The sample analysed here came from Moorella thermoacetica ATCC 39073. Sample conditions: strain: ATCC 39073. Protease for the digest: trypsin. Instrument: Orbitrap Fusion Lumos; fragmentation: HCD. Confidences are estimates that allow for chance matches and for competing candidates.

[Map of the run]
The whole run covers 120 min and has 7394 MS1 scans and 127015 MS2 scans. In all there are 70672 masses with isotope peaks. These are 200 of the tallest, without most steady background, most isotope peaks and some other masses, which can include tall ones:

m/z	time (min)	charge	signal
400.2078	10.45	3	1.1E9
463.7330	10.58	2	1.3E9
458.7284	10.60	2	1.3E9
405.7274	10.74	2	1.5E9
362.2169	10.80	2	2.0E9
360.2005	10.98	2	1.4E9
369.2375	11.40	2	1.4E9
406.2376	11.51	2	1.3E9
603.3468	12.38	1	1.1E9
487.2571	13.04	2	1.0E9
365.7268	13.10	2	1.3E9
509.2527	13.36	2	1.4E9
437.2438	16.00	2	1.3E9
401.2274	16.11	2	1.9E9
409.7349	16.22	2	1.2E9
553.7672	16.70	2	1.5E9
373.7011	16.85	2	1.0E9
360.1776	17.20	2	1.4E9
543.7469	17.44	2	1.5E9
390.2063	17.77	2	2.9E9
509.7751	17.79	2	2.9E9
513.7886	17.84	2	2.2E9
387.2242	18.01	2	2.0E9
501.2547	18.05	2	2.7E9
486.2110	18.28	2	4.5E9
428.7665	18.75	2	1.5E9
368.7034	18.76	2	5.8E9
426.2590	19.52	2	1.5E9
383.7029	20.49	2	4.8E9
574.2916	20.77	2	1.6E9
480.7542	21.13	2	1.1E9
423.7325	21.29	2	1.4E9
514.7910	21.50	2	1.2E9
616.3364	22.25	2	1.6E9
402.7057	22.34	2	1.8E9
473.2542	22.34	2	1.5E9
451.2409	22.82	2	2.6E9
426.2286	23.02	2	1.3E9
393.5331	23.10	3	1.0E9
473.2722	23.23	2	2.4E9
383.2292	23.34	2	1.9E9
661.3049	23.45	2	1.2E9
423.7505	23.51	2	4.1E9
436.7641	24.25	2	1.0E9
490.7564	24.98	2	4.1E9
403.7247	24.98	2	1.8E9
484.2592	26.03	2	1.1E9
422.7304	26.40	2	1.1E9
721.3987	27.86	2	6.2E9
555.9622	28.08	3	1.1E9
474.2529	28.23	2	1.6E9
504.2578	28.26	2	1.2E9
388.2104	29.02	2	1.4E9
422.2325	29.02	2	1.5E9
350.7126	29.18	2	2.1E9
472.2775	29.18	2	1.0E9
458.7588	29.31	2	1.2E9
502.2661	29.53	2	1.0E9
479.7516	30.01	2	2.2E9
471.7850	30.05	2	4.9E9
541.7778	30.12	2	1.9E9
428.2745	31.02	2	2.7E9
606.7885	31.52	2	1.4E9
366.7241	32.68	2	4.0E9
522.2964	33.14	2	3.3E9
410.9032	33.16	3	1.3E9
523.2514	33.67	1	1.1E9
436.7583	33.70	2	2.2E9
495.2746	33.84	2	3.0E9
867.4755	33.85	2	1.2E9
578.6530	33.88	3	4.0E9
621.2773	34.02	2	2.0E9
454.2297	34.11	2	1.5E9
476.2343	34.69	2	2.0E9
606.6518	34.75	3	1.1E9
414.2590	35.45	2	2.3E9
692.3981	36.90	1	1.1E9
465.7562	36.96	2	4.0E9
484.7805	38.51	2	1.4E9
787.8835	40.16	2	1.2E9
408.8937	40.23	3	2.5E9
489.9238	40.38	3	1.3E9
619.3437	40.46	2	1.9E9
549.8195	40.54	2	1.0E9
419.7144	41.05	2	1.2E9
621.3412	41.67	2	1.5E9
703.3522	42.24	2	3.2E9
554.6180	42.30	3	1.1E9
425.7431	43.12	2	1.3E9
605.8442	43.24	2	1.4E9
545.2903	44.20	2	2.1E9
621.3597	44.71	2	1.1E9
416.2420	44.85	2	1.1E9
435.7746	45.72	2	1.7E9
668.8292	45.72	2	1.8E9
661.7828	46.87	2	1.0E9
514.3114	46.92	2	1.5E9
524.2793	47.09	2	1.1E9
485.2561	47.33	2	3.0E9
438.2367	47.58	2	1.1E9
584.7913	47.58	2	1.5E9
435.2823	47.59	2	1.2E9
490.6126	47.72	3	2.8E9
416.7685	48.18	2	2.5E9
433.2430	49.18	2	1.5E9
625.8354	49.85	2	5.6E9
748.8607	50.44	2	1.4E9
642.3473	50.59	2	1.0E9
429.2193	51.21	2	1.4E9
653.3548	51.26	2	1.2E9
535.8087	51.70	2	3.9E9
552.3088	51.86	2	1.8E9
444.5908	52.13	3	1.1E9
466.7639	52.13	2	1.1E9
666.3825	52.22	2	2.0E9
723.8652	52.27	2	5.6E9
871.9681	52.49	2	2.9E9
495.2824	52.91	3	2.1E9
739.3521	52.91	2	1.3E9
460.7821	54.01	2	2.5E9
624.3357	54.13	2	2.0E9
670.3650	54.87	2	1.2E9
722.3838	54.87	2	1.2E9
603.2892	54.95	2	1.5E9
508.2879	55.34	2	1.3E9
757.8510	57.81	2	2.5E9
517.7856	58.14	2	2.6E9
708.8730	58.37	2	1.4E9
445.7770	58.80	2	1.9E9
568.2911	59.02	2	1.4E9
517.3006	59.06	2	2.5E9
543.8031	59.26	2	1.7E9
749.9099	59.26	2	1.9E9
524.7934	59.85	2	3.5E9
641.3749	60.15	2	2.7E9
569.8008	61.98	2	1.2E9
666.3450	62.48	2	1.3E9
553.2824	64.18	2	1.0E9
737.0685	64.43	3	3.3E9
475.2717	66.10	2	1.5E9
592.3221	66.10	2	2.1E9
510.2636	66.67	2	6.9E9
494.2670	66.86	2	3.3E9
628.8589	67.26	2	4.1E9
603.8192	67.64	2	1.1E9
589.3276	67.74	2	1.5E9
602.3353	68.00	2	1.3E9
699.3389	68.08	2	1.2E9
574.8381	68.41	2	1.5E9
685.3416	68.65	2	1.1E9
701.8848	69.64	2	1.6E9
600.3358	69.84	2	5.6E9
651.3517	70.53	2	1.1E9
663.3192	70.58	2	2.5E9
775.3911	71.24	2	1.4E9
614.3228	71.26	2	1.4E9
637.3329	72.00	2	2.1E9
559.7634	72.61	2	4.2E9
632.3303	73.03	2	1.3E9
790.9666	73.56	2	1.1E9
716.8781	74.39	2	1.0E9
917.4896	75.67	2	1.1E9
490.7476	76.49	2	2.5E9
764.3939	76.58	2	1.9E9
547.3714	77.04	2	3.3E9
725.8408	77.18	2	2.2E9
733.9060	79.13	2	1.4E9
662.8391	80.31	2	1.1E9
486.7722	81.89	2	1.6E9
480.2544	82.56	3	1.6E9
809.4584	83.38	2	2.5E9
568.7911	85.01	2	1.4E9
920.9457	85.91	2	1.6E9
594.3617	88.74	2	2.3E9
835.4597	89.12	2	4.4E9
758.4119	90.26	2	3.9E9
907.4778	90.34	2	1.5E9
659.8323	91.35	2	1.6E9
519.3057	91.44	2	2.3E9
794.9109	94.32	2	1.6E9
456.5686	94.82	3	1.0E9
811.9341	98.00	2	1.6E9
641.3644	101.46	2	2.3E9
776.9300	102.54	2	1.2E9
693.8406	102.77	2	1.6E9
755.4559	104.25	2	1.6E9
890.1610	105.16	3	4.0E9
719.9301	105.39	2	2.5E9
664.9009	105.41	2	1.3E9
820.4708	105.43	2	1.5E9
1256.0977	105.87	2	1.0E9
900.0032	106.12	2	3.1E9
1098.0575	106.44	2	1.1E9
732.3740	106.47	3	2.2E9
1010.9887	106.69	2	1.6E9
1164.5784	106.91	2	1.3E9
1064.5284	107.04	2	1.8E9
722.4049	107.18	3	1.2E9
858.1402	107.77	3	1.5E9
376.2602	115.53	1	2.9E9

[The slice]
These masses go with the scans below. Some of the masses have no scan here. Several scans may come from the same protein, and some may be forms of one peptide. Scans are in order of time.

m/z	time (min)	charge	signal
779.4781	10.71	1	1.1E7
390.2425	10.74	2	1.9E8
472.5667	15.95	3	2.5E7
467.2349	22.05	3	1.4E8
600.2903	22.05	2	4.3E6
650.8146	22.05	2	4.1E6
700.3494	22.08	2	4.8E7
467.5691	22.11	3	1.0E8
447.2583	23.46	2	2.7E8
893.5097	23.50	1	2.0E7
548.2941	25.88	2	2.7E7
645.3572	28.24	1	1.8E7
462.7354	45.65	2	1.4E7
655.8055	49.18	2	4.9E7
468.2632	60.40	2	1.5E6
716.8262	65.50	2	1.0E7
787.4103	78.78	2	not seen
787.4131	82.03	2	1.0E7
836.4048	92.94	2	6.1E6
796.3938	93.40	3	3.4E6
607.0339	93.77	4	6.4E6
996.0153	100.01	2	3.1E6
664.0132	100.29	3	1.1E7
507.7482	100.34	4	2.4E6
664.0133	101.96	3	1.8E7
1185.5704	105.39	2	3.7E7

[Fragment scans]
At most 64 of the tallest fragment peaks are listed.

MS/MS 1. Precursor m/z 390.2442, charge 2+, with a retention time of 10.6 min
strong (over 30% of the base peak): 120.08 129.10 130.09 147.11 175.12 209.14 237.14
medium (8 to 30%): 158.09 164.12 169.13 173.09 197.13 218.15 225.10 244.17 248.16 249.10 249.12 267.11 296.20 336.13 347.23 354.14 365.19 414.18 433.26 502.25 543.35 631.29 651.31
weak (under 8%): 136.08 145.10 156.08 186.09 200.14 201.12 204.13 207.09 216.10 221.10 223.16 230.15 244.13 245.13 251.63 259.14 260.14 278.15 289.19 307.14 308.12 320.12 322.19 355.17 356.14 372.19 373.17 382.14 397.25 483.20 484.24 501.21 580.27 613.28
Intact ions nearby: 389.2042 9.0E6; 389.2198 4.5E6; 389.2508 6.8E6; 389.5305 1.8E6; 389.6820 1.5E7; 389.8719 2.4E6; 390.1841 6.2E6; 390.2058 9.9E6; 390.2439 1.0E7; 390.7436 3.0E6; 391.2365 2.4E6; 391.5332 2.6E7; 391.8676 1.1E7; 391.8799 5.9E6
Fragment assignments: y1+ +K 147.11; y2+ +T 248.16; y3+ +V 347.23; y5+ +PV 543.35; b2+ +HV 237.14; b4+ +PV 433.26; y1-H2O+ 129.10; y1-NH3+ 130.09; y2-H2O+ 230.15; a2+ 209.14; VPV internal 296.20; PVVT internal 397.25
Ranking: {"HVPVVTK": "99%"}

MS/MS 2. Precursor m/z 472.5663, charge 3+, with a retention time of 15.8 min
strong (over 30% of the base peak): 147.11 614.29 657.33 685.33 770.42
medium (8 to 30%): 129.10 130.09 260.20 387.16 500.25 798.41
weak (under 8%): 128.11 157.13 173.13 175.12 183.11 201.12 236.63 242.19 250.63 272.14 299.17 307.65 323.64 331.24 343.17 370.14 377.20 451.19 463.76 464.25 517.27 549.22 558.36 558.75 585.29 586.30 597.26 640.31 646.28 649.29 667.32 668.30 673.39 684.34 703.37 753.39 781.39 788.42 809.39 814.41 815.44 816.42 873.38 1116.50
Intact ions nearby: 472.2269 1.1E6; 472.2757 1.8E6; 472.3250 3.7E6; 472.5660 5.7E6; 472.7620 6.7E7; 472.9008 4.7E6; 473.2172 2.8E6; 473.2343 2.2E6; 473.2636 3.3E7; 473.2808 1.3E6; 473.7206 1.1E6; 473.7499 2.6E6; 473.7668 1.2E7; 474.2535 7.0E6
Fragment assignments: y1+ +K 147.11; y5+ 649.29; y7+ +SH 873.38; y10+ +GSV 1116.50; y10++ 558.75; b2+ +VT 201.12; y1-H2O+ 129.10; y1-NH3+ 130.09; y5-CH4SO+ 585.29; y7-CH4SO+ 809.39; b2-H2O+ 183.11; a2+ 173.13
Ranking: {"VTVGSVSHPM(ox)EEK": "90%"}
Likely interfering peptide: RDDLNAIK [z=2] - y2+ 260.20; b2+ 272.14; y3+ 331.24; b3+ 387.16; b4+ 500.25; y5+ 558.36; b5+ 614.29; y6+ 673.39; b6+ 685.33; y7+ 788.42; b7+ 798.41

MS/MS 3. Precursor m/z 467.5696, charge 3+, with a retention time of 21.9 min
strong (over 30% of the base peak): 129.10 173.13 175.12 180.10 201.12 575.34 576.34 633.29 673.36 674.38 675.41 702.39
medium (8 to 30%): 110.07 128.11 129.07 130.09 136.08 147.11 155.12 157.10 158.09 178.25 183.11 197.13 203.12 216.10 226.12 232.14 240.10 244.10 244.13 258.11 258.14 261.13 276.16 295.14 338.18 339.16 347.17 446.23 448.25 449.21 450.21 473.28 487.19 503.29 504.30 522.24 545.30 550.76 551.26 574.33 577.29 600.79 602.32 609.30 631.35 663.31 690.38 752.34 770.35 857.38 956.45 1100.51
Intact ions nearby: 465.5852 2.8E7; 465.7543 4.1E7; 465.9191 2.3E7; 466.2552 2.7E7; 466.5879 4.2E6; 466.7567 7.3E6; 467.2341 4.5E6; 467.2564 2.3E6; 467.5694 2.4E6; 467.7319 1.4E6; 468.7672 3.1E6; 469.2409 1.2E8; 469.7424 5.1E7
Fragment assignments: y1+ +K 147.11; y2+ +E 276.16; y5+ +PME 633.29; y6+ +H 770.35; y7+ +S 857.38; y8+ +V 956.45; y9++ +S 522.24; y10+ +G 1100.51; y10++ 550.76; b2+ +VT 201.12; y1-H2O+ 129.10; y1-NH3+ 130.09; y2-H2O+ 258.14; y6-H2O+ 752.34; b2-H2O+ 183.11; a2+ 173.13; VGS-H2O internal 226.12; VGS internal 244.13; PMEE internal 487.19; H immonium 110.07; y10++ iso1 551.26
Ranking: {"VTVGSVSHPMEEK with an M+1 precursor": "99%"}

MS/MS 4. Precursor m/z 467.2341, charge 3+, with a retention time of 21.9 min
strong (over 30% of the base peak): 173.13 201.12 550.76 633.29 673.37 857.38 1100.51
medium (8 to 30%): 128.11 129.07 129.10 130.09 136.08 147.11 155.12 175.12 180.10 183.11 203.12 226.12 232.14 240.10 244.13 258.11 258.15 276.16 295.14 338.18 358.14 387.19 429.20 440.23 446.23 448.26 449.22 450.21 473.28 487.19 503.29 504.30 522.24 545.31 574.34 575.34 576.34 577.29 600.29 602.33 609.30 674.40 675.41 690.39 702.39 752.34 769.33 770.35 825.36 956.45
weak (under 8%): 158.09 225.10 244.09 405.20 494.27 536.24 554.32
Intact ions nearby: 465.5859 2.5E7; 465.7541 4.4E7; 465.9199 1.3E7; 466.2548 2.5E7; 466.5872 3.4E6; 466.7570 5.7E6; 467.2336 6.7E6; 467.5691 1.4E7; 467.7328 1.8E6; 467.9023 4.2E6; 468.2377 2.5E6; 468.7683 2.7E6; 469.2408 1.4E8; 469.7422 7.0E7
Against scan 2, this peptide measures about 16.00 Da lighter. The peaks in common include that scan's b2+ and y1+. Moved by the same mass, divided by the ion's charge: scan 2's y5+ to 633.29, y7+ to 857.38, y10+ to 1100.51, y10++ to 550.76.
Fragment assignments: y1+ +K 147.11; y2+ +E 276.16; y3+ +E 405.20; y4+ +M 536.24; y5+ +P 633.29; y6+ +H 770.35; y7+ +S 857.38; y7++ 429.20; y8+ +V 956.45; y9++ +S 522.24; y10+ +G 1100.51; y10++ 550.76; y11++ +V 600.29; b2+ +VT 201.12; y1-H2O+ 129.10; y1-NH3+ 130.09; y2-H2O+ 258.15; y3-H2O+ 387.19; y6-H2O+ 752.34; b2-H2O+ 183.11; a2+ 173.13; SH internal 225.10; VGS-H2O internal 226.12; VGS internal 244.13; PME internal 358.14; PMEE internal 487.19
Ranking: {"VTVGSVSHPMEEK": "99%"}

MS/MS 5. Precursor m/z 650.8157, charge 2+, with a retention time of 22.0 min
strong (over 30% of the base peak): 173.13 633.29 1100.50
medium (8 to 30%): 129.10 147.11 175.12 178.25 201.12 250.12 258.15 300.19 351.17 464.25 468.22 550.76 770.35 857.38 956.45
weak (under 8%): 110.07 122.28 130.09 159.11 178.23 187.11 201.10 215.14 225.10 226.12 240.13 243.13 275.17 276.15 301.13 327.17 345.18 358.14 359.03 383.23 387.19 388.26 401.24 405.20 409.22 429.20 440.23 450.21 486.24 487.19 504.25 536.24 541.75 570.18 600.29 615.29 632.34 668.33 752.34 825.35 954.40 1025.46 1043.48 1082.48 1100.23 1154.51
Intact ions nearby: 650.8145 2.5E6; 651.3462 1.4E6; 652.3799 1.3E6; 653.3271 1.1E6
Against scan 4, this peptide measures about 99.06 Da lighter. The two peak together, so the shorter may have broken off the longer in the ion source. Recurring here: that scan's y5+, y6+, y7+, y7++, y8+, y10+, y10++ and y11++.
Fragment assignments: y1+ +K 147.11; y2+ +E 276.15; y3+ +E 405.20; y4+ +M 536.24; y5+ +P 633.29; y6+ +H 770.35; y7+ +S 857.38; y7++ 429.20; y8+ +V 956.45; y9+ +S 1043.48; y10+ +G 1100.50; y10++ 550.76; y11++ +V 600.29; b2+ +TV 201.12; b3+ +G 258.15; b4+ +S 345.18; b7+ +VSH 668.33; b10+ +PME 1025.46; b11+ +E 1154.51; y1-H2O+ 129.10; y1-NH3+ 130.09; y3-H2O+ 387.19; y5-H2O+ 615.29; y6-H2O+ 752.34; y10-H2O+ 1082.48; y10-H2O++ 541.75; b3-H2O+ 240.13; b4-H2O+ 327.17; a2+ 173.13; SV-CO internal 159.11; SV internal 187.11; SH internal 225.10; PME internal 358.14; PMEE internal 487.19; H immonium 110.07
Ranking: {"TVGSVSHPMEEK": "99%"}

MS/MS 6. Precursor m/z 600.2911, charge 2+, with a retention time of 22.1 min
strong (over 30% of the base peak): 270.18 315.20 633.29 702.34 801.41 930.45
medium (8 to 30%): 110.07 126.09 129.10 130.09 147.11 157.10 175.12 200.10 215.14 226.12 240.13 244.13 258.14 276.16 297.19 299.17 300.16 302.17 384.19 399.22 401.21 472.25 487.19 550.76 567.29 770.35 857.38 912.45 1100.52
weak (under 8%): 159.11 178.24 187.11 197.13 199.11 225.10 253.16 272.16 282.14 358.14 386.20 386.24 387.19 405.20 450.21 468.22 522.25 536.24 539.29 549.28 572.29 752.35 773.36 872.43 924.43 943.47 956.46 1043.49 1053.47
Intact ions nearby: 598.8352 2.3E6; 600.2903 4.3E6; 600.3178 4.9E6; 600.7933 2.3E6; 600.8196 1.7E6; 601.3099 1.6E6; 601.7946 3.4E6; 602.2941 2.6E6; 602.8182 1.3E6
Compared with scan 5, this peptide measures about 101.05 Da lighter. The two peak together, so the shorter may have broken off the longer in the ion source. Recurring here: that scan's y4+, y5+, y6+, y7+, y8+, y9+, y10+ and y10++. Moved by the same mass: that scan's b3+ to 157.10 (b2+ here), b4+ to 244.13 (b3+ here), b7+ to 567.29 (b6+ here), b10+ to 924.43 (b9+ here), b11+ to 1053.47 (b10+ here).
Fragment assignments: y1+ +K 147.11; y2+ +E 276.16; y3+ +E 405.20; y4+ +M 536.24; y5+ +P 633.29; y6+ +H 770.35; y7+ +S 857.38; y8+ +V 956.46; y9+ +S 1043.49; y9++ 522.25; y10+ +G 1100.52; y10++ 550.76; b2+ +VG 157.10; b3+ +S 244.13; b6+ +VSH 567.29; b9+ +PME 924.43; b10+ +E 1053.47; y1-NH3+ 130.09; y2-H2O+ 258.14; y3-H2O+ 387.19; y6-H2O+ 752.35; b3-H2O+ 226.12; b6-H2O+ 549.28; a2+ 129.10; a6+ 539.29; PME internal 358.14; PMEE internal 487.19; H immonium 110.07
Ranking: {"VGSVSHPMEEK": "99%"}

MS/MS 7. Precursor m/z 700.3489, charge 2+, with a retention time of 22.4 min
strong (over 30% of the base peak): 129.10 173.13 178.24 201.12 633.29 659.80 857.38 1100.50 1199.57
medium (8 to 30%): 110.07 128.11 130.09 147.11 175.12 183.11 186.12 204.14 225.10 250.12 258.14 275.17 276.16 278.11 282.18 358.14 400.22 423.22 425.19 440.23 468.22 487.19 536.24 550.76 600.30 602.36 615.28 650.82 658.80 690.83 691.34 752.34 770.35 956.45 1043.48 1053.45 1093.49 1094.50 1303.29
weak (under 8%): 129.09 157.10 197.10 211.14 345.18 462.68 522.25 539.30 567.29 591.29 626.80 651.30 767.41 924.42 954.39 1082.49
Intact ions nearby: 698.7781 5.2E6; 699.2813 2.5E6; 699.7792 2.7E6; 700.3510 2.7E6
The same neutral mass as scan 4, at another charge and at about the same time. Shared peaks include scan 4's y5+, y6+, y7+, y8+, y9++, y10+, y10++ and y11++.
Fragment assignments: y1+ +K 147.11; y2+ +E 276.16; y4+ +ME 536.24; y5+ +P 633.29; y6+ +H 770.35; y7+ +S 857.38; y8+ +V 956.45; y9+ +S 1043.48; y9++ 522.25; y10+ +G 1100.50; y10++ 550.76; y11+ +V 1199.57; y11++ 600.30; y12++ +T 650.82; b2+ +VT 201.12; b8+ 767.41; y1-H2O+ 129.10; y1-NH3+ 130.09; y2-H2O+ 258.14; y5-H2O+ 615.28; y6-H2O+ 752.34; y10-H2O+ 1082.49; y11-H2O++ 591.29; b2-H2O+ 183.11; b3-H2O+ 282.18; a2+ 173.13; precursor-H2O++ 691.34; VG internal 157.10; SH-CO internal 197.10; SH internal 225.10; TVGS internal 345.18; PME internal 358.14; PMEE internal 487.19; H immonium 110.07
Ranking: {"VTVGSVSHPMEEK": "99%"}

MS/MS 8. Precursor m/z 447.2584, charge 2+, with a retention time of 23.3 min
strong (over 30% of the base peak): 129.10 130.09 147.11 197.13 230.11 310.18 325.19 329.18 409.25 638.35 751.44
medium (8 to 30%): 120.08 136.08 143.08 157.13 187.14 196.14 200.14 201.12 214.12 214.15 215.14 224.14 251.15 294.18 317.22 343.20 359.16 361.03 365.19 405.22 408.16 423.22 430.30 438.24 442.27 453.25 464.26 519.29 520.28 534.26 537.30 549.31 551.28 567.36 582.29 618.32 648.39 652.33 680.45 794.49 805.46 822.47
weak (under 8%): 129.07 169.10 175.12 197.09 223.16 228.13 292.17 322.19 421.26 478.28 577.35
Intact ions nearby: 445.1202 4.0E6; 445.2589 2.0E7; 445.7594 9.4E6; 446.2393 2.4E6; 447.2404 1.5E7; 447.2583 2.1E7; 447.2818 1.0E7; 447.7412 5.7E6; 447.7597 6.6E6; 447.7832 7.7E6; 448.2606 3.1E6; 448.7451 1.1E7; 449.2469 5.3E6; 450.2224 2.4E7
Fragment assignments: y1+ +K 147.11; y2+ +Y 310.18; y3+ +V 409.25; y4+ +Q 537.30; y5+ +T 638.35; y6+ +I 751.44; y7+ +A 822.47; b2+ +AA 143.08; y1-H2O+ 129.10; y1-NH3+ 130.09; y2-H2O+ 292.17; y4-H2O+ 519.29; y4-NH3+ 520.28; ITQ-H2O internal 325.19; TQV internal 329.18; ITQ internal 343.20; ITQV internal 442.27; Y immonium 136.08
Ranking: {"AAITQVYK": "99%"}
Likely interfering peptide: VNIHIAVK [z=2] - b2+ 214.12; y3+ 317.22; y4+ 430.30; b4+ 464.26; y5+ 567.36; b5+ 577.35; y6+ 680.45; y7+ 794.49

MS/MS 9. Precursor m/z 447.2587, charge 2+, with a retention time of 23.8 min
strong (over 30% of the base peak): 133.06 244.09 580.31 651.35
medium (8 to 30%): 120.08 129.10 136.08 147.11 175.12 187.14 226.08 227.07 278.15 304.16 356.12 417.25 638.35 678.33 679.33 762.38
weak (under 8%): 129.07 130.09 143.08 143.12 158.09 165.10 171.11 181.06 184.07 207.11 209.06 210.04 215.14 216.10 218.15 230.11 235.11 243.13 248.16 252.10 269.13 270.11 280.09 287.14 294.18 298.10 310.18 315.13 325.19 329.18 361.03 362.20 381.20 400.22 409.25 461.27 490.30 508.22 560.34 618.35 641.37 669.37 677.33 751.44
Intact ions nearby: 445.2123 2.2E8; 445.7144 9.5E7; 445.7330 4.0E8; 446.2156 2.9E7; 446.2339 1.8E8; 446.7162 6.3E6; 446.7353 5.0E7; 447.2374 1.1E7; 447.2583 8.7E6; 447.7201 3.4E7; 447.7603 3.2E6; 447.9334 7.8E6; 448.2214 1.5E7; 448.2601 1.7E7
The same precursor as scan 8 and at about the same time. Shared peaks include that scan's b2+, y1+, y2+, y3+, y5+ and y6+.
Fragment assignments: y1+ +K 147.11; y2+ +Y 310.18; y3+ +V 409.25; y5+ +TQ 638.35; y6+ +I 751.44; b2+ +AA 143.08; y1-H2O+ 129.10; y1-NH3+ 130.09; Y immonium 136.08
Ranking: {"AAITQVYK": "90%"}
Likely interfering peptide: DQAYLER [z=2] - y1+ 175.12; b2+ 244.09; y2+ 304.16; b3+ 315.13; y3+ 417.25; y4+ 580.31; y5+ 651.35

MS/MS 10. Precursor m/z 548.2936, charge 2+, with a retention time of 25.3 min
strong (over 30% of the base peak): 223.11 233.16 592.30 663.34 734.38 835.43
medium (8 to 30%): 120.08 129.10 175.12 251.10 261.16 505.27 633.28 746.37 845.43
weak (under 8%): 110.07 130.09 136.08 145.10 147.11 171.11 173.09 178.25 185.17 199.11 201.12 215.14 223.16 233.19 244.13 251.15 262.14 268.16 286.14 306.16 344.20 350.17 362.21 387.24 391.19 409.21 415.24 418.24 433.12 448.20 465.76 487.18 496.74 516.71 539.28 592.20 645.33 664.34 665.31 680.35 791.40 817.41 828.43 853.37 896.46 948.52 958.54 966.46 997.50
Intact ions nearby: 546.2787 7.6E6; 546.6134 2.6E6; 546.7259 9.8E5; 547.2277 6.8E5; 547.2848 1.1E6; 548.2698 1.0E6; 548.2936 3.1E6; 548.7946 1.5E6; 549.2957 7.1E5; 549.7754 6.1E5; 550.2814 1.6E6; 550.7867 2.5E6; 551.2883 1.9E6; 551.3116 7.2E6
Fragment assignments: y1+ +R 175.12; y4+ +ATA 418.24; y5+ +S 505.27; y6+ +S 592.30; y7+ +A 663.34; y8+ +A 734.38; y9+ +T 835.43; y10+ +L 948.52; b2+ +FL 261.16; b3+ +T 362.21; y7-H2O+ 645.33; y9-H2O+ 817.41; y9-H2O++ 409.21; y10-H2O++ 465.76; b3-H2O+ 344.20; b4-H2O+ 415.24; a2+ 233.16; precursor-H2O++ 539.28; TA-CO internal 145.10; TA internal 173.09; LT internal 215.14; TAA internal 244.13; F immonium 120.08
Ranking: {"FLTAASSATAR": "99%"}

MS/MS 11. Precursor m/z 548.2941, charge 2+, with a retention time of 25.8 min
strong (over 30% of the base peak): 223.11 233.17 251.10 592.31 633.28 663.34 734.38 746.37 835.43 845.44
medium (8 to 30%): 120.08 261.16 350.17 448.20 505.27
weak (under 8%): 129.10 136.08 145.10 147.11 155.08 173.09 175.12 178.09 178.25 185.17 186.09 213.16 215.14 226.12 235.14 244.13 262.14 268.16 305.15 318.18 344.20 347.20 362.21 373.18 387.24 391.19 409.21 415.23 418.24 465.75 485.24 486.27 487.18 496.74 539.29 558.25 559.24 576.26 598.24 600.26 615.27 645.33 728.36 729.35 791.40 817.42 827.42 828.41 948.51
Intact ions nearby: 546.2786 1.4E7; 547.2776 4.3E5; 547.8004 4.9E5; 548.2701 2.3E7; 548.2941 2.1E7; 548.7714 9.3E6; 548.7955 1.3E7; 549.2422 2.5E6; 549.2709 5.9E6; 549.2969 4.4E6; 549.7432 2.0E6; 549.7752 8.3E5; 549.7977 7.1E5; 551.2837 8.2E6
The same precursor as scan 10 and at about the same time. Shared peaks include scan 10's y1+, y4+, y5+, y6+, y7+, y8+, y9+ and y10+.
Fragment assignments: y1+ +R 175.12; y3+ +TA 347.20; y4+ +A 418.24; y5+ +S 505.27; y6+ +S 592.31; y7+ +A 663.34; y8+ +A 734.38; y9+ +T 835.43; y10+ +L 948.51; b2+ +FL 261.16; b3+ +T 362.21; y7-H2O+ 645.33; y9-H2O+ 817.42; y9-H2O++ 409.21; y10-H2O++ 465.75; b3-H2O+ 344.20; b4-H2O+ 415.23; b5-H2O+ 486.27; a2+ 233.17; precursor-H2O++ 539.29; TA-CO internal 145.10; TA-H2O internal 155.08; TA internal 173.09; LT internal 215.14; TAA-H2O internal 226.12; TAA internal 244.13; F immonium 120.08
Ranking: {"FLTAASSATAR": "99%"}

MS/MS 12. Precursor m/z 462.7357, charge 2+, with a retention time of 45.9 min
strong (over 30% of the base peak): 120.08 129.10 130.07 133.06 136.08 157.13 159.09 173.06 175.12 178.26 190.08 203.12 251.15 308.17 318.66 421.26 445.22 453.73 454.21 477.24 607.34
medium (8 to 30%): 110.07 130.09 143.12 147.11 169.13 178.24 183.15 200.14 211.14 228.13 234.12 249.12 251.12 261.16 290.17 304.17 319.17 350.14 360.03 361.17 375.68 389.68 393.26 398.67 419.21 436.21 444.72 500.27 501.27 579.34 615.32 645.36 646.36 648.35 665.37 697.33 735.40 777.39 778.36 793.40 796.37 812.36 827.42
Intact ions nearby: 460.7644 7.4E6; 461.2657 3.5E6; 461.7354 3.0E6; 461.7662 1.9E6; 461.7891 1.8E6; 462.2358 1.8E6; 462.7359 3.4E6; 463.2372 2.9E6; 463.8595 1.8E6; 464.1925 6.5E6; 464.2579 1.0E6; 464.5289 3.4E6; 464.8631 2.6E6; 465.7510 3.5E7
Fragment assignments: y1+ +N 133.06; y2+ +G 190.08; b2+ +LH 251.15; b3+ +G 308.17; b4+ +L 421.26; b5+ +W 607.34; b5++ 304.17; b6+ +Q 735.40; y2-NH3+ 173.06; a4+ 393.26; a5+ 579.34; precursor-H2O++ 453.73; H immonium 110.07; W immonium 159.09
Ranking: {"LHGLWQGN": "90%"}

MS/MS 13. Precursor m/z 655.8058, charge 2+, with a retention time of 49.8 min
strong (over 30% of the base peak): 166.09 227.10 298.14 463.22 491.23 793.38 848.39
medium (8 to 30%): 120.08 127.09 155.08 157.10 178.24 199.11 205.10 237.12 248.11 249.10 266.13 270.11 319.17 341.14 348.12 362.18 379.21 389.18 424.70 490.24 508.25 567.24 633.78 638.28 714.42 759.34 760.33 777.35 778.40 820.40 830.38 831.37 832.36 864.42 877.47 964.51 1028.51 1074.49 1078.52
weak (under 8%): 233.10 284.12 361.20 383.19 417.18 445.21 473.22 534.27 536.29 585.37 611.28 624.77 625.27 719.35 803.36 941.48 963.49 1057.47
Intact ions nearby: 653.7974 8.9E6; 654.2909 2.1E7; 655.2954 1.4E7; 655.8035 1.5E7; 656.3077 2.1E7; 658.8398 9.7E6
Fragment assignments: y1+ +F 166.09; y2+ +A 237.12; y4+ +PE 463.22; y8+ 803.36; b2+ +QH 266.13; b3+ +L 379.21; b4+ +E 508.25; b7+ +PGD 777.35; b7++ 389.18; b8+ +A 848.39; b8++ 424.70; b9++ +P 473.22; b10+ +E 1074.49; y4-H2O+ 445.21; b2-H2O+ 248.11; b2-NH3+ 249.10; b3-H2O+ 361.20; b3-NH3+ 362.18; b4-H2O+ 490.24; b4-NH3+ 491.23; b7-H2O+ 759.34; b7-NH3+ 760.33; b8-H2O+ 830.38; b8-NH3+ 831.37; a8+ 820.40; PG-CO internal 127.09; PG internal 155.08; EP-CO internal 199.11; EP internal 227.10; PGD internal 270.11; EPG internal 284.12; APE internal 298.14; PGDA internal 341.14; F immonium 120.08
Ranking: {"QHLEPGDAPEAF": "99%"}

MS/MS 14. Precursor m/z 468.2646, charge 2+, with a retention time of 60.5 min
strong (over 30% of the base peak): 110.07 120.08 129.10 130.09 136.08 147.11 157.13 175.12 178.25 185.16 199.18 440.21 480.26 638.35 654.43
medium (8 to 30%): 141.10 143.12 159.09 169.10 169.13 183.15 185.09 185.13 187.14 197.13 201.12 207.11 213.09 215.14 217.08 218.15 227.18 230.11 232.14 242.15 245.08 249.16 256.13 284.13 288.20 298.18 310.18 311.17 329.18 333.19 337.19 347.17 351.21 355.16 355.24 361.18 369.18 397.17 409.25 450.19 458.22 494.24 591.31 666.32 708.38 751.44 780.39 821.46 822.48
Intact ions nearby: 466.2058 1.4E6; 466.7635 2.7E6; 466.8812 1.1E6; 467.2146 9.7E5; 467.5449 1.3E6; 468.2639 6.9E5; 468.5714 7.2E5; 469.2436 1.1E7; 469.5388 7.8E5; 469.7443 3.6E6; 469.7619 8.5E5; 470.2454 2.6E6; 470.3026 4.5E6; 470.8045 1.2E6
Compared with scan 9, this peptide measures about 42.01 Da heavier. The peaks in common include that scan's y1+, y2+, y3+, y5+ and y6+. Moved by the same mass: scan 9's b2+ to 185.09.
Fragment assignments: y1+ +K 147.11; y2+ +Y 310.18; y3+ +V 409.25; y5+ +TQ 638.35; y6+ +I 751.44; y7+ +A 822.48; b2+ +(ac)-AA 185.09; b3+ +I 298.18; y1-H2O+ 129.10; y1-NH3+ 130.09; TQV-H2O internal 311.17; TQV internal 329.18; Y immonium 136.08
Ranking: {"(ac)-AAITQVYK": "99%"}

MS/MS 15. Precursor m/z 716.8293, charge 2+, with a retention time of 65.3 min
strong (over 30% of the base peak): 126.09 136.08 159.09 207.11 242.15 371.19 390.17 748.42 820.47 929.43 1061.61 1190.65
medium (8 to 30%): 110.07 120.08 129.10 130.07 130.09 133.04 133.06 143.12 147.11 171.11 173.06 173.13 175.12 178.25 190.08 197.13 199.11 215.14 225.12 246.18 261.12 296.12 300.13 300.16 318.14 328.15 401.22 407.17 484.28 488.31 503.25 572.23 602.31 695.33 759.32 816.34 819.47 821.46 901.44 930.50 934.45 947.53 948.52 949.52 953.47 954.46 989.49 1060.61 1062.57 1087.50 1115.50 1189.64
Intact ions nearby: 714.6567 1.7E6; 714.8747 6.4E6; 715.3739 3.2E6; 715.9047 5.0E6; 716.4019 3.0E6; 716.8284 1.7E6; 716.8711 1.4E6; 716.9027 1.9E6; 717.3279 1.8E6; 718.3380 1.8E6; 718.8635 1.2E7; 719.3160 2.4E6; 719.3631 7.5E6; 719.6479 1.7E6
Compared with scan 12, the neutral mass is about 508.19 Da heavier. Shared peaks include scan 12's y1+ and y2+. Moved by the same mass: scan 12's b2+ to 759.32 (b6+ here), b4+ to 929.43 (b8+ here).
Fragment assignments: y1+ +N 133.06; y2+ +G 190.08; y3+ +Q 318.14; b6+ 759.32; b7+ +G 816.34; b8+ +L 929.43; b9+ +W 1115.50; y2-NH3+ 173.06; y3-H2O+ 300.13; a2+ 207.11; a8+ 901.44; H immonium 110.07; C(cam) immonium 133.04; Y immonium 136.08; W immonium 159.09
Ranking: {"AYC(cam)NLHGLWQGN": "99%"}

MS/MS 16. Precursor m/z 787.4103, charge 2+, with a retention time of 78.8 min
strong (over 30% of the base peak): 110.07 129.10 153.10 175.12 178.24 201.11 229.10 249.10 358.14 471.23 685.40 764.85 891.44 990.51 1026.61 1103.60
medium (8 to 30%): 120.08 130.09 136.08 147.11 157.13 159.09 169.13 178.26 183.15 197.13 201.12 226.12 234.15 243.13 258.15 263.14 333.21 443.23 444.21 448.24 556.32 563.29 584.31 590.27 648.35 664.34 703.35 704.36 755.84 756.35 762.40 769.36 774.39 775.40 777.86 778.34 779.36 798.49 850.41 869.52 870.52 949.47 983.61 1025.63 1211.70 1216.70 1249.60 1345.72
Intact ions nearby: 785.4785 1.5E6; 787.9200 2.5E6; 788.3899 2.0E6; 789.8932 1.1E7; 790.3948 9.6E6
Fragment assignments: y1+ +K 147.11; y2+ +S 234.15; y3+ +V 333.21; y4+ +D 448.24; y6+ +TV 648.35; y7+ +N 762.40; y8+ +E 891.44; y9+ +V 990.51; y10+ +L 1103.60; y12+ +EL 1345.72; b2+ +PM 229.10; b3+ +E 358.14; b4+ +L 471.23; b5+ +L 584.31; y1-H2O+ 129.10; y1-NH3+ 130.09; a2+ 201.11; a4+ 443.23; a5+ 556.32; VENT internal 444.21
Ranking: {"PMELLVENTVDVSK": "99%"}

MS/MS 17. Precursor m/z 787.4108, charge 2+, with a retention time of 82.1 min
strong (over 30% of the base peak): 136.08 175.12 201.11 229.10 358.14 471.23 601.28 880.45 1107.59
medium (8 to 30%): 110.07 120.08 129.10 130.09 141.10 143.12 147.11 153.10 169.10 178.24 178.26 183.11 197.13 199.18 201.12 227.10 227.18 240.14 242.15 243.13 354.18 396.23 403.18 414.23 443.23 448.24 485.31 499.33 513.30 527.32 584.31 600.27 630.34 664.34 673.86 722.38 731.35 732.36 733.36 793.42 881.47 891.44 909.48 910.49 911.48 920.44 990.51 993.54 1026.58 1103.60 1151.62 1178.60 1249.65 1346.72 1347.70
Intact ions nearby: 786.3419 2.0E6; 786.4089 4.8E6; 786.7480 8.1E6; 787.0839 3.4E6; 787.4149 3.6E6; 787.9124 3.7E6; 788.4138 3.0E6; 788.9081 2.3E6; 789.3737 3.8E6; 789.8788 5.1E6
The same precursor as scan 16, but 3 min later. The peaks in common include scan 16's b3+, b4+, b5+, y1+, y4+, y8+, y9+ and y10+.
Fragment assignments: y1+ +K 147.11; y4+ +DVS 448.24; y8+ 891.44; y9+ +V 990.51; y10+ +L 1103.60; b2+ +PM 229.10; b3+ +E 358.14; b4+ +L 471.23; b5+ +L 584.31; y1-H2O+ 129.10; y1-NH3+ 130.09; y6-H2O+ 630.34; a2+ 201.11; a4+ 443.23
Ranking: {"PMELLVENTVDVSK": "99%"}

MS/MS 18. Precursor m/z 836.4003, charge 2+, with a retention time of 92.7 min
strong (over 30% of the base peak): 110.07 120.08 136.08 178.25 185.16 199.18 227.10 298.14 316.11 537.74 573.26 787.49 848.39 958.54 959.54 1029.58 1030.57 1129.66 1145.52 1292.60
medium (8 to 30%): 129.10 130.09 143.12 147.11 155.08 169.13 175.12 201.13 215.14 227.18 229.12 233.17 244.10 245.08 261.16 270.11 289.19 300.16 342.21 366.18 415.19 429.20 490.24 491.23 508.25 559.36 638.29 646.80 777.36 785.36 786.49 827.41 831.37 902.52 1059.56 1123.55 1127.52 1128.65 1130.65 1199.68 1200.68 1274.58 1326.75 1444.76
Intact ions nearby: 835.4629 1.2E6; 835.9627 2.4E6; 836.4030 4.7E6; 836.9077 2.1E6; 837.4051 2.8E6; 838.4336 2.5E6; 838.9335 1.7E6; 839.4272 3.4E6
Compared with scan 13, the neutral mass is about 361.19 Da heavier. Shared peaks include that scan's b4+, b7+ and b8+.
Fragment assignments: b4+ 508.25; b7+ +PGD 777.36; b8+ +A 848.39; b10++ +PE 537.74; b11+ +A 1145.52; b11++ 573.26; b12+ +F 1292.60; b12++ 646.80; y2-H2O+ 215.14; b4-H2O+ 490.24; b4-NH3+ 491.23; b8-NH3+ 831.37; b11-H2O+ 1127.52; b12-H2O+ 1274.58; b12-NH3++ 638.29; precursor-H2O++ 827.41; GDA internal 244.10; PGD internal 270.11; APE internal 298.14; AFF internal 366.18; H immonium 110.07; F immonium 120.08
Ranking: {"QHLEPGDAPEAFFLT": "60%"}

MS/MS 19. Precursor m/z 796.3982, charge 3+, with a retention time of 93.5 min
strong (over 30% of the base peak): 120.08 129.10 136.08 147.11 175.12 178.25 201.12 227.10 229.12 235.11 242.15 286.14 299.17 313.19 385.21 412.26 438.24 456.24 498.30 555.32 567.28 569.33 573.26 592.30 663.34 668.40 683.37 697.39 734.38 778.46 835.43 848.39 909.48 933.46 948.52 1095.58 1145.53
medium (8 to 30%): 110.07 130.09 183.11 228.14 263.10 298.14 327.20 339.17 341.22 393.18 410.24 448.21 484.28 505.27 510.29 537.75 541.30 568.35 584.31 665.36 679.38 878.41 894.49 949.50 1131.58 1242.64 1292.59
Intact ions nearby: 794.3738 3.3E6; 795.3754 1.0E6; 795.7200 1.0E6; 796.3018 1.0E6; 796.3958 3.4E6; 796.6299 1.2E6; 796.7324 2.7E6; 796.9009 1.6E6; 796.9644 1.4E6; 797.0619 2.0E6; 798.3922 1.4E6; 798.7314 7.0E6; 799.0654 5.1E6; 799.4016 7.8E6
Compared with scan 11, the neutral mass is about 1291.60 Da heavier. Recurring here: scan 11's y1+, y5+, y6+, y7+, y8+, y9+ and y10+.
Fragment assignments: y1+ +R 175.12; y5+ 505.27; y6+ +S 592.30; y7+ +A 663.34; y8+ +A 734.38; y9+ +T 835.43; y10+ +L 948.52; y11+ +F 1095.58; y12+ +F 1242.64; b8+ 848.39; b10++ +PE 537.75; b11+ +A 1145.53; b11++ 573.26; b12+ +F 1292.59; APE internal 298.14; H immonium 110.07; F immonium 120.08
Ranking: {"QHLEPGDAPEAFFLTAASSATAR": "90%"}

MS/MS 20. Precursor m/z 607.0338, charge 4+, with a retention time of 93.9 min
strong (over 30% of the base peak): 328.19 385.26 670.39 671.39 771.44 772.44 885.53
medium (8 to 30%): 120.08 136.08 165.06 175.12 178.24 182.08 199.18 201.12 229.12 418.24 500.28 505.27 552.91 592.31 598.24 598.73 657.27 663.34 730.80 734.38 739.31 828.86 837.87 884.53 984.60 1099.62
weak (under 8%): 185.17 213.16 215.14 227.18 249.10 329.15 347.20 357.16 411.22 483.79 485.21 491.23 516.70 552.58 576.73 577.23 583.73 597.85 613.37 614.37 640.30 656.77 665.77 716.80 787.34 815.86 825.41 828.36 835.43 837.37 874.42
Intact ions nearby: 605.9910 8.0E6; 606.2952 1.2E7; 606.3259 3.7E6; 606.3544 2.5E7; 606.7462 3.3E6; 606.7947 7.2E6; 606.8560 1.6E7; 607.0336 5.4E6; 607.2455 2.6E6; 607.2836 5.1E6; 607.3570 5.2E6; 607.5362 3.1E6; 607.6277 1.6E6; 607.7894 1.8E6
Fragment assignments: y1+ +R 175.12; y3+ +TA 347.20; y4+ +A 418.24; y5+ +S 505.27; y6+ +S 592.31; y7+ +A 663.34; y8+ +A 734.38; y9+ +T 835.43; b12++ 665.77; b13++ +F 739.31; b2-NH3+ 249.10; b4-NH3+ 491.23; b11-NH3++ 583.73; b12-H2O++ 656.77; b12-NH3++ 657.27; b13-NH3++ 730.80; b14-NH3++ 787.34; b15-H2O++ 837.37; b15-NH3++ 837.87; F immonium 120.08
Ranking: {"QHLEPGDAPEAFFLTAASSATAR plus a calcium ion in place of two protons (+37.947 Da), site not determined": "40%"}

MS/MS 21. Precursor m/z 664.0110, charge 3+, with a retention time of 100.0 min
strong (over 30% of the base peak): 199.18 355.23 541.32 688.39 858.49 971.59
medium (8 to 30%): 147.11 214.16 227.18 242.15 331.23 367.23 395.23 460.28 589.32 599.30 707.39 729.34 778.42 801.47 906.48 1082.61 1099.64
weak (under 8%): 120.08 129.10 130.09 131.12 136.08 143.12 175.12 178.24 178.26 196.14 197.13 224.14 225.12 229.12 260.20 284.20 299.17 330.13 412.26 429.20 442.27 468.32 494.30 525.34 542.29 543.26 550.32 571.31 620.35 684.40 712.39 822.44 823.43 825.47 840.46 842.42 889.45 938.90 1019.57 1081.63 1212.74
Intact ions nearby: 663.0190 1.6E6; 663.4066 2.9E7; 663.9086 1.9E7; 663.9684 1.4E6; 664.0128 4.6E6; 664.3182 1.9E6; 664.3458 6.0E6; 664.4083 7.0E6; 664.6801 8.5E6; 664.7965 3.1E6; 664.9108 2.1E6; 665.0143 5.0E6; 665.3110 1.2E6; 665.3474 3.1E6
Fragment assignments: y1+ +R 175.12; y5+ 620.35; y6+ +S 707.39; y7+ +A 778.42; y8+ +Q 906.48; y9+ +L 1019.57; b4+ 543.26; b5+ +W 729.34; b6+ +I 842.42; y8-NH3+ 889.45; F immonium 120.08; Y immonium 136.08
Ranking: {"HYIEWIELQASGQFLR": "90%"}
Likely interfering peptide: LLQLGLVEEALK [z=2] - y1+ 147.11; b2+ 227.18; y2+ 260.20; y3+ 331.23; b3+ 355.23; y4+ 460.28; b4+ 468.32; b5+ 525.34; y5+ 589.32; y6+ 688.39; y7+ 801.47; y8+ 858.49; y10+ 1099.64

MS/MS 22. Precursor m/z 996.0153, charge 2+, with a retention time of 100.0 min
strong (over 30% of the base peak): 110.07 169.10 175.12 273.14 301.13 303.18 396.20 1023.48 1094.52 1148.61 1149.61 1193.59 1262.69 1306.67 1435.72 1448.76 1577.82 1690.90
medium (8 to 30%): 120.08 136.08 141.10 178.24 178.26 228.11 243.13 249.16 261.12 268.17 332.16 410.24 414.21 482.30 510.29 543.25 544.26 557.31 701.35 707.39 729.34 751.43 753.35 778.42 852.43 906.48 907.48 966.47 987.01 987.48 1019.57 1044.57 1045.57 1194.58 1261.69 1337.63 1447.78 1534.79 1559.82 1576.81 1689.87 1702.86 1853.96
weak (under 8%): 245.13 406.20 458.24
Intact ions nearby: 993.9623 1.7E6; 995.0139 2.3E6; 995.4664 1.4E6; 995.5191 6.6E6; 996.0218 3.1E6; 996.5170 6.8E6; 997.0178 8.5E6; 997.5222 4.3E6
Fragment assignments: y1+ +R 175.12; y6+ 707.39; y7+ +A 778.42; y8+ +Q 906.48; y9+ +L 1019.57; y9++ 510.29; y10+ +E 1148.61; y11+ +I 1261.69; y12+ +W 1447.78; y13+ +E 1576.81; y14+ +I 1689.87; b2+ +HY 301.13; b3+ +I 414.21; b4+ +E 543.25; b5+ +W 729.34; b3-H2O+ 396.20; b9-H2O+ 1194.58; a2+ 273.14; precursor-NH3++ 987.01; YIE internal 406.20; H immonium 110.07; F immonium 120.08; Y immonium 136.08; y8+ iso1 907.48; y10+ iso1 1149.61; y11+ iso1 1262.69; y13+ iso1 1577.82
Ranking: {"HYIEWIELQASGQFLR with an M+1 precursor": "99%"}

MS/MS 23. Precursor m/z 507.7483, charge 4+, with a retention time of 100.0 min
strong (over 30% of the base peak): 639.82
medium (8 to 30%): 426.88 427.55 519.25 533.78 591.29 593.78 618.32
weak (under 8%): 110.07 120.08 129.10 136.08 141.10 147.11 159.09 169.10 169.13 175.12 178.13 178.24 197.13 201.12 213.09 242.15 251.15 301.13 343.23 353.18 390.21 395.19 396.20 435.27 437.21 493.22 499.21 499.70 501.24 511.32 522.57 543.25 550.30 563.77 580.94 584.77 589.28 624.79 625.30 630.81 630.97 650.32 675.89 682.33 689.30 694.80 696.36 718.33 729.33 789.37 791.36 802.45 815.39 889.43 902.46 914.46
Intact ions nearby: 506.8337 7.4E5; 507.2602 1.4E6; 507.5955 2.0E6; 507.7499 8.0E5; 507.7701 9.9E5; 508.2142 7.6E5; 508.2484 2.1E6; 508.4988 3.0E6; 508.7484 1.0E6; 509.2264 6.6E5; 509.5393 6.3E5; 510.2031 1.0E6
Fragment assignments: y1+ +R 175.12; y3+ +FL 435.27; y10++ 593.78; y11++ +I 650.32; b2+ +HY 301.13; b4+ +IE 543.25; b5+ +W 729.33; y10-H2O++ 584.77; b3-H2O+ 396.20; H immonium 110.07; F immonium 120.08; Y immonium 136.08; W immonium 159.09
Ranking: {"HYIEWIELQASGQFLR with a calcium ion in place of two protons (+37.947 Da) (unlocalised)": "40%"}

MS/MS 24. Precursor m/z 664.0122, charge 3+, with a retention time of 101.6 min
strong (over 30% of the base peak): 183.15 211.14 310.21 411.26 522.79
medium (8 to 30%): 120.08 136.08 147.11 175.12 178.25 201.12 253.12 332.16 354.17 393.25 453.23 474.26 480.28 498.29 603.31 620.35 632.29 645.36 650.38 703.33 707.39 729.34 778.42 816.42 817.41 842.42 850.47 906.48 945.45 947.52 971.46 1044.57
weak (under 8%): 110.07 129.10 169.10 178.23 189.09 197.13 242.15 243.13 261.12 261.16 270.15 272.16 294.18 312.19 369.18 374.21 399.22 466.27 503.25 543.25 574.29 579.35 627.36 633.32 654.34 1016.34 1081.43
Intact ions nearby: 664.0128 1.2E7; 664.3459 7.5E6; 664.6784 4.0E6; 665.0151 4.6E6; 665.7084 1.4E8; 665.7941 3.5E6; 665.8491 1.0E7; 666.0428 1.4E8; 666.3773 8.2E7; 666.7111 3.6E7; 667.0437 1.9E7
Same precursor as scan 21, but 2 min later. The peaks in common include that scan's b4+, b5+, b6+, y1+, y5+, y6+, y7+ and y8+.
Fragment assignments: y1+ +R 175.12; y5+ 620.35; y6+ +S 707.39; y7+ +A 778.42; y8+ +Q 906.48; b4+ 543.25; b5+ +W 729.34; b6+ +I 842.42; b7+ +E 971.46; b10-H2O++ 633.32; H immonium 110.07; F immonium 120.08; Y immonium 136.08
Ranking: {"HYIEWIELQASGQFLR": "99%"}
Likely interfering peptide: APYIEEIEPPAEALATFK [z=3] - y1+ 147.11; b2+ 169.10; y2+ 294.18; b3+ 332.16; b5+ 574.29; y5+ 579.35; b6+ 703.33; b7+ 816.42; y8+ 850.47; b8+ 945.45; y9+ 947.52; y10+ 1044.57

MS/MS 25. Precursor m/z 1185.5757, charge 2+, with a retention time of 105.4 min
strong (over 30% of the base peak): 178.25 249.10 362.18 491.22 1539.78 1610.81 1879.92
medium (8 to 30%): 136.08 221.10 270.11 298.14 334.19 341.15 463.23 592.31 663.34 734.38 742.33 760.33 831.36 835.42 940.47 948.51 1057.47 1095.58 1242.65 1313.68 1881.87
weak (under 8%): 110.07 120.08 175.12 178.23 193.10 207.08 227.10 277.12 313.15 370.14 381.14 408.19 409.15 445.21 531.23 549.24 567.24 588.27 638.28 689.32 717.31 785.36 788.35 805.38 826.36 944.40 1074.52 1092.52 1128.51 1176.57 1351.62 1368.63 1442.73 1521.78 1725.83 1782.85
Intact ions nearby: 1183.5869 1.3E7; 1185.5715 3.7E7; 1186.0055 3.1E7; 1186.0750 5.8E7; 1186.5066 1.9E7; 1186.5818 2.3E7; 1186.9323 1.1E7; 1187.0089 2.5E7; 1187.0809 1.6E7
Against scan 19, the neutral mass is about 17.04 Da lighter. Recurring here: scan 19's y1+, y6+, y7+, y8+, y9+, y10+, y11+ and y12+. Shifted by that mass: that scan's b8+ to 831.36, b11+ to 1128.51.
Fragment assignments: y1+ +R 175.12; y6+ 592.31; y7+ +A 663.34; y8+ +A 734.38; y9+ +T 835.42; y10+ +L 948.51; y11+ +F 1095.58; y12+ +F 1242.65; y13+ +A 1313.68; y14+ +E 1442.73; y15+ +P 1539.78; y16+ +A 1610.81; y17+ +D 1725.83; y18+ +G 1782.85; y19+ +P 1879.92; y19++ 940.47; b2+ +(pyro)-QH 249.10; b3+ +L 362.18; b4+ +E 491.22; b5+ +P 588.27; b7+ +GD 760.33; b8+ +A 831.36; b10+ +PE 1057.47; b11+ +A 1128.51; b12++ +F 638.28; y15-H2O+ 1521.78; b7-H2O+ 742.33; a2+ 221.10; a3+ 334.19; a4+ 463.23; precursor-H2O++ 1176.57; EP internal 227.10; PGD internal 270.11; APE internal 298.14; PGDA internal 341.15; PEAF internal 445.21; PGDAPE internal 567.24; H immonium 110.07; F immonium 120.08
Ranking: {"(pyro)-QHLEPGDAPEAFFLTAASSATAR": "99%"}

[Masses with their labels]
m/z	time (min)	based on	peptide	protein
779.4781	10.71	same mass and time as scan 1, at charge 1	HVPVVTK	Desulfoferrodoxin (Q2RIZ0)
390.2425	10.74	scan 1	HVPVVTK	Desulfoferrodoxin (Q2RIZ0)
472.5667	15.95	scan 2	VTVGSVSHPM(ox)EEK	Desulfoferrodoxin (Q2RIZ0)
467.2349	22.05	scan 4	VTVGSVSHPMEEK	Desulfoferrodoxin (Q2RIZ0)
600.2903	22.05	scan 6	VGSVSHPMEEK	Desulfoferrodoxin (Q2RIZ0)
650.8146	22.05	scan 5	TVGSVSHPMEEK	Desulfoferrodoxin (Q2RIZ0)
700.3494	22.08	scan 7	VTVGSVSHPMEEK	Desulfoferrodoxin (Q2RIZ0)
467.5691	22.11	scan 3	VTVGSVSHPMEEK with an M+1 precursor	Desulfoferrodoxin (Q2RIZ0)
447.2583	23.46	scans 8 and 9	AAITQVYK	Desulfoferrodoxin (Q2RIZ0)
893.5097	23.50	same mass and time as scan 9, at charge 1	AAITQVYK	Desulfoferrodoxin (Q2RIZ0)
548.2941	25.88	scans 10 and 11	FLTAASSATAR	Desulfoferrodoxin (Q2RIZ0)
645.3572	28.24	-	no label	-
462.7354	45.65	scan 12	LHGLWQGN	Desulfoferrodoxin (Q2RIZ0)
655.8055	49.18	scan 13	QHLEPGDAPEAF	Desulfoferrodoxin (Q2RIZ0)
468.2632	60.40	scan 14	(ac)-AAITQVYK	Desulfoferrodoxin (Q2RIZ0)
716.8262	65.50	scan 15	AYC(cam)NLHGLWQGN	Desulfoferrodoxin (Q2RIZ0)
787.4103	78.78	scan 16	PMELLVENTVDVSK	Desulfoferrodoxin (Q2RIZ0)
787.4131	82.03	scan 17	PMELLVENTVDVSK	Desulfoferrodoxin (Q2RIZ0)
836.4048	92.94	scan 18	QHLEPGDAPEAFFLT (uncertain)	Desulfoferrodoxin (Q2RIZ0), if the peptide is right
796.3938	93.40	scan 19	QHLEPGDAPEAFFLTAASSATAR	Desulfoferrodoxin (Q2RIZ0)
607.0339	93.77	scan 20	QHLEPGDAPEAFFLTAASSATAR with a calcium ion in place of two protons (+37.947 Da) (unlocalised) (only a guess)	Desulfoferrodoxin (Q2RIZ0), if the peptide is right
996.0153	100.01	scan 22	HYIEWIELQASGQFLR with an M+1 precursor	Desulfoferrodoxin (Q2RIZ0)
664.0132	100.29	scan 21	HYIEWIELQASGQFLR	Desulfoferrodoxin (Q2RIZ0)
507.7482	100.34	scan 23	HYIEWIELQASGQFLR and a calcium ion in place of two protons (+37.947 Da), position not fixed by the fragments (only a guess)	Desulfoferrodoxin (Q2RIZ0), if the peptide is right
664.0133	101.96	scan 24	HYIEWIELQASGQFLR	Desulfoferrodoxin (Q2RIZ0)
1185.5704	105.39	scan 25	(pyro)-QHLEPGDAPEAFFLTAASSATAR	Desulfoferrodoxin (Q2RIZ0)

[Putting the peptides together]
- Scans 1, 2, 3, 4, 5, 6, 7, 8, 9, 10, 11, 12, 13, 14, 15, 16, 17, 19, 21, 22, 24 and 25: 12 peptides of Desulfoferrodoxin (Moth_1285, Q2RIZ0). These scans cover residues 2-9, 33-46, 49-55 and 62-125 of its 125 residues. Scans 18, 20 and 23 may belong here too.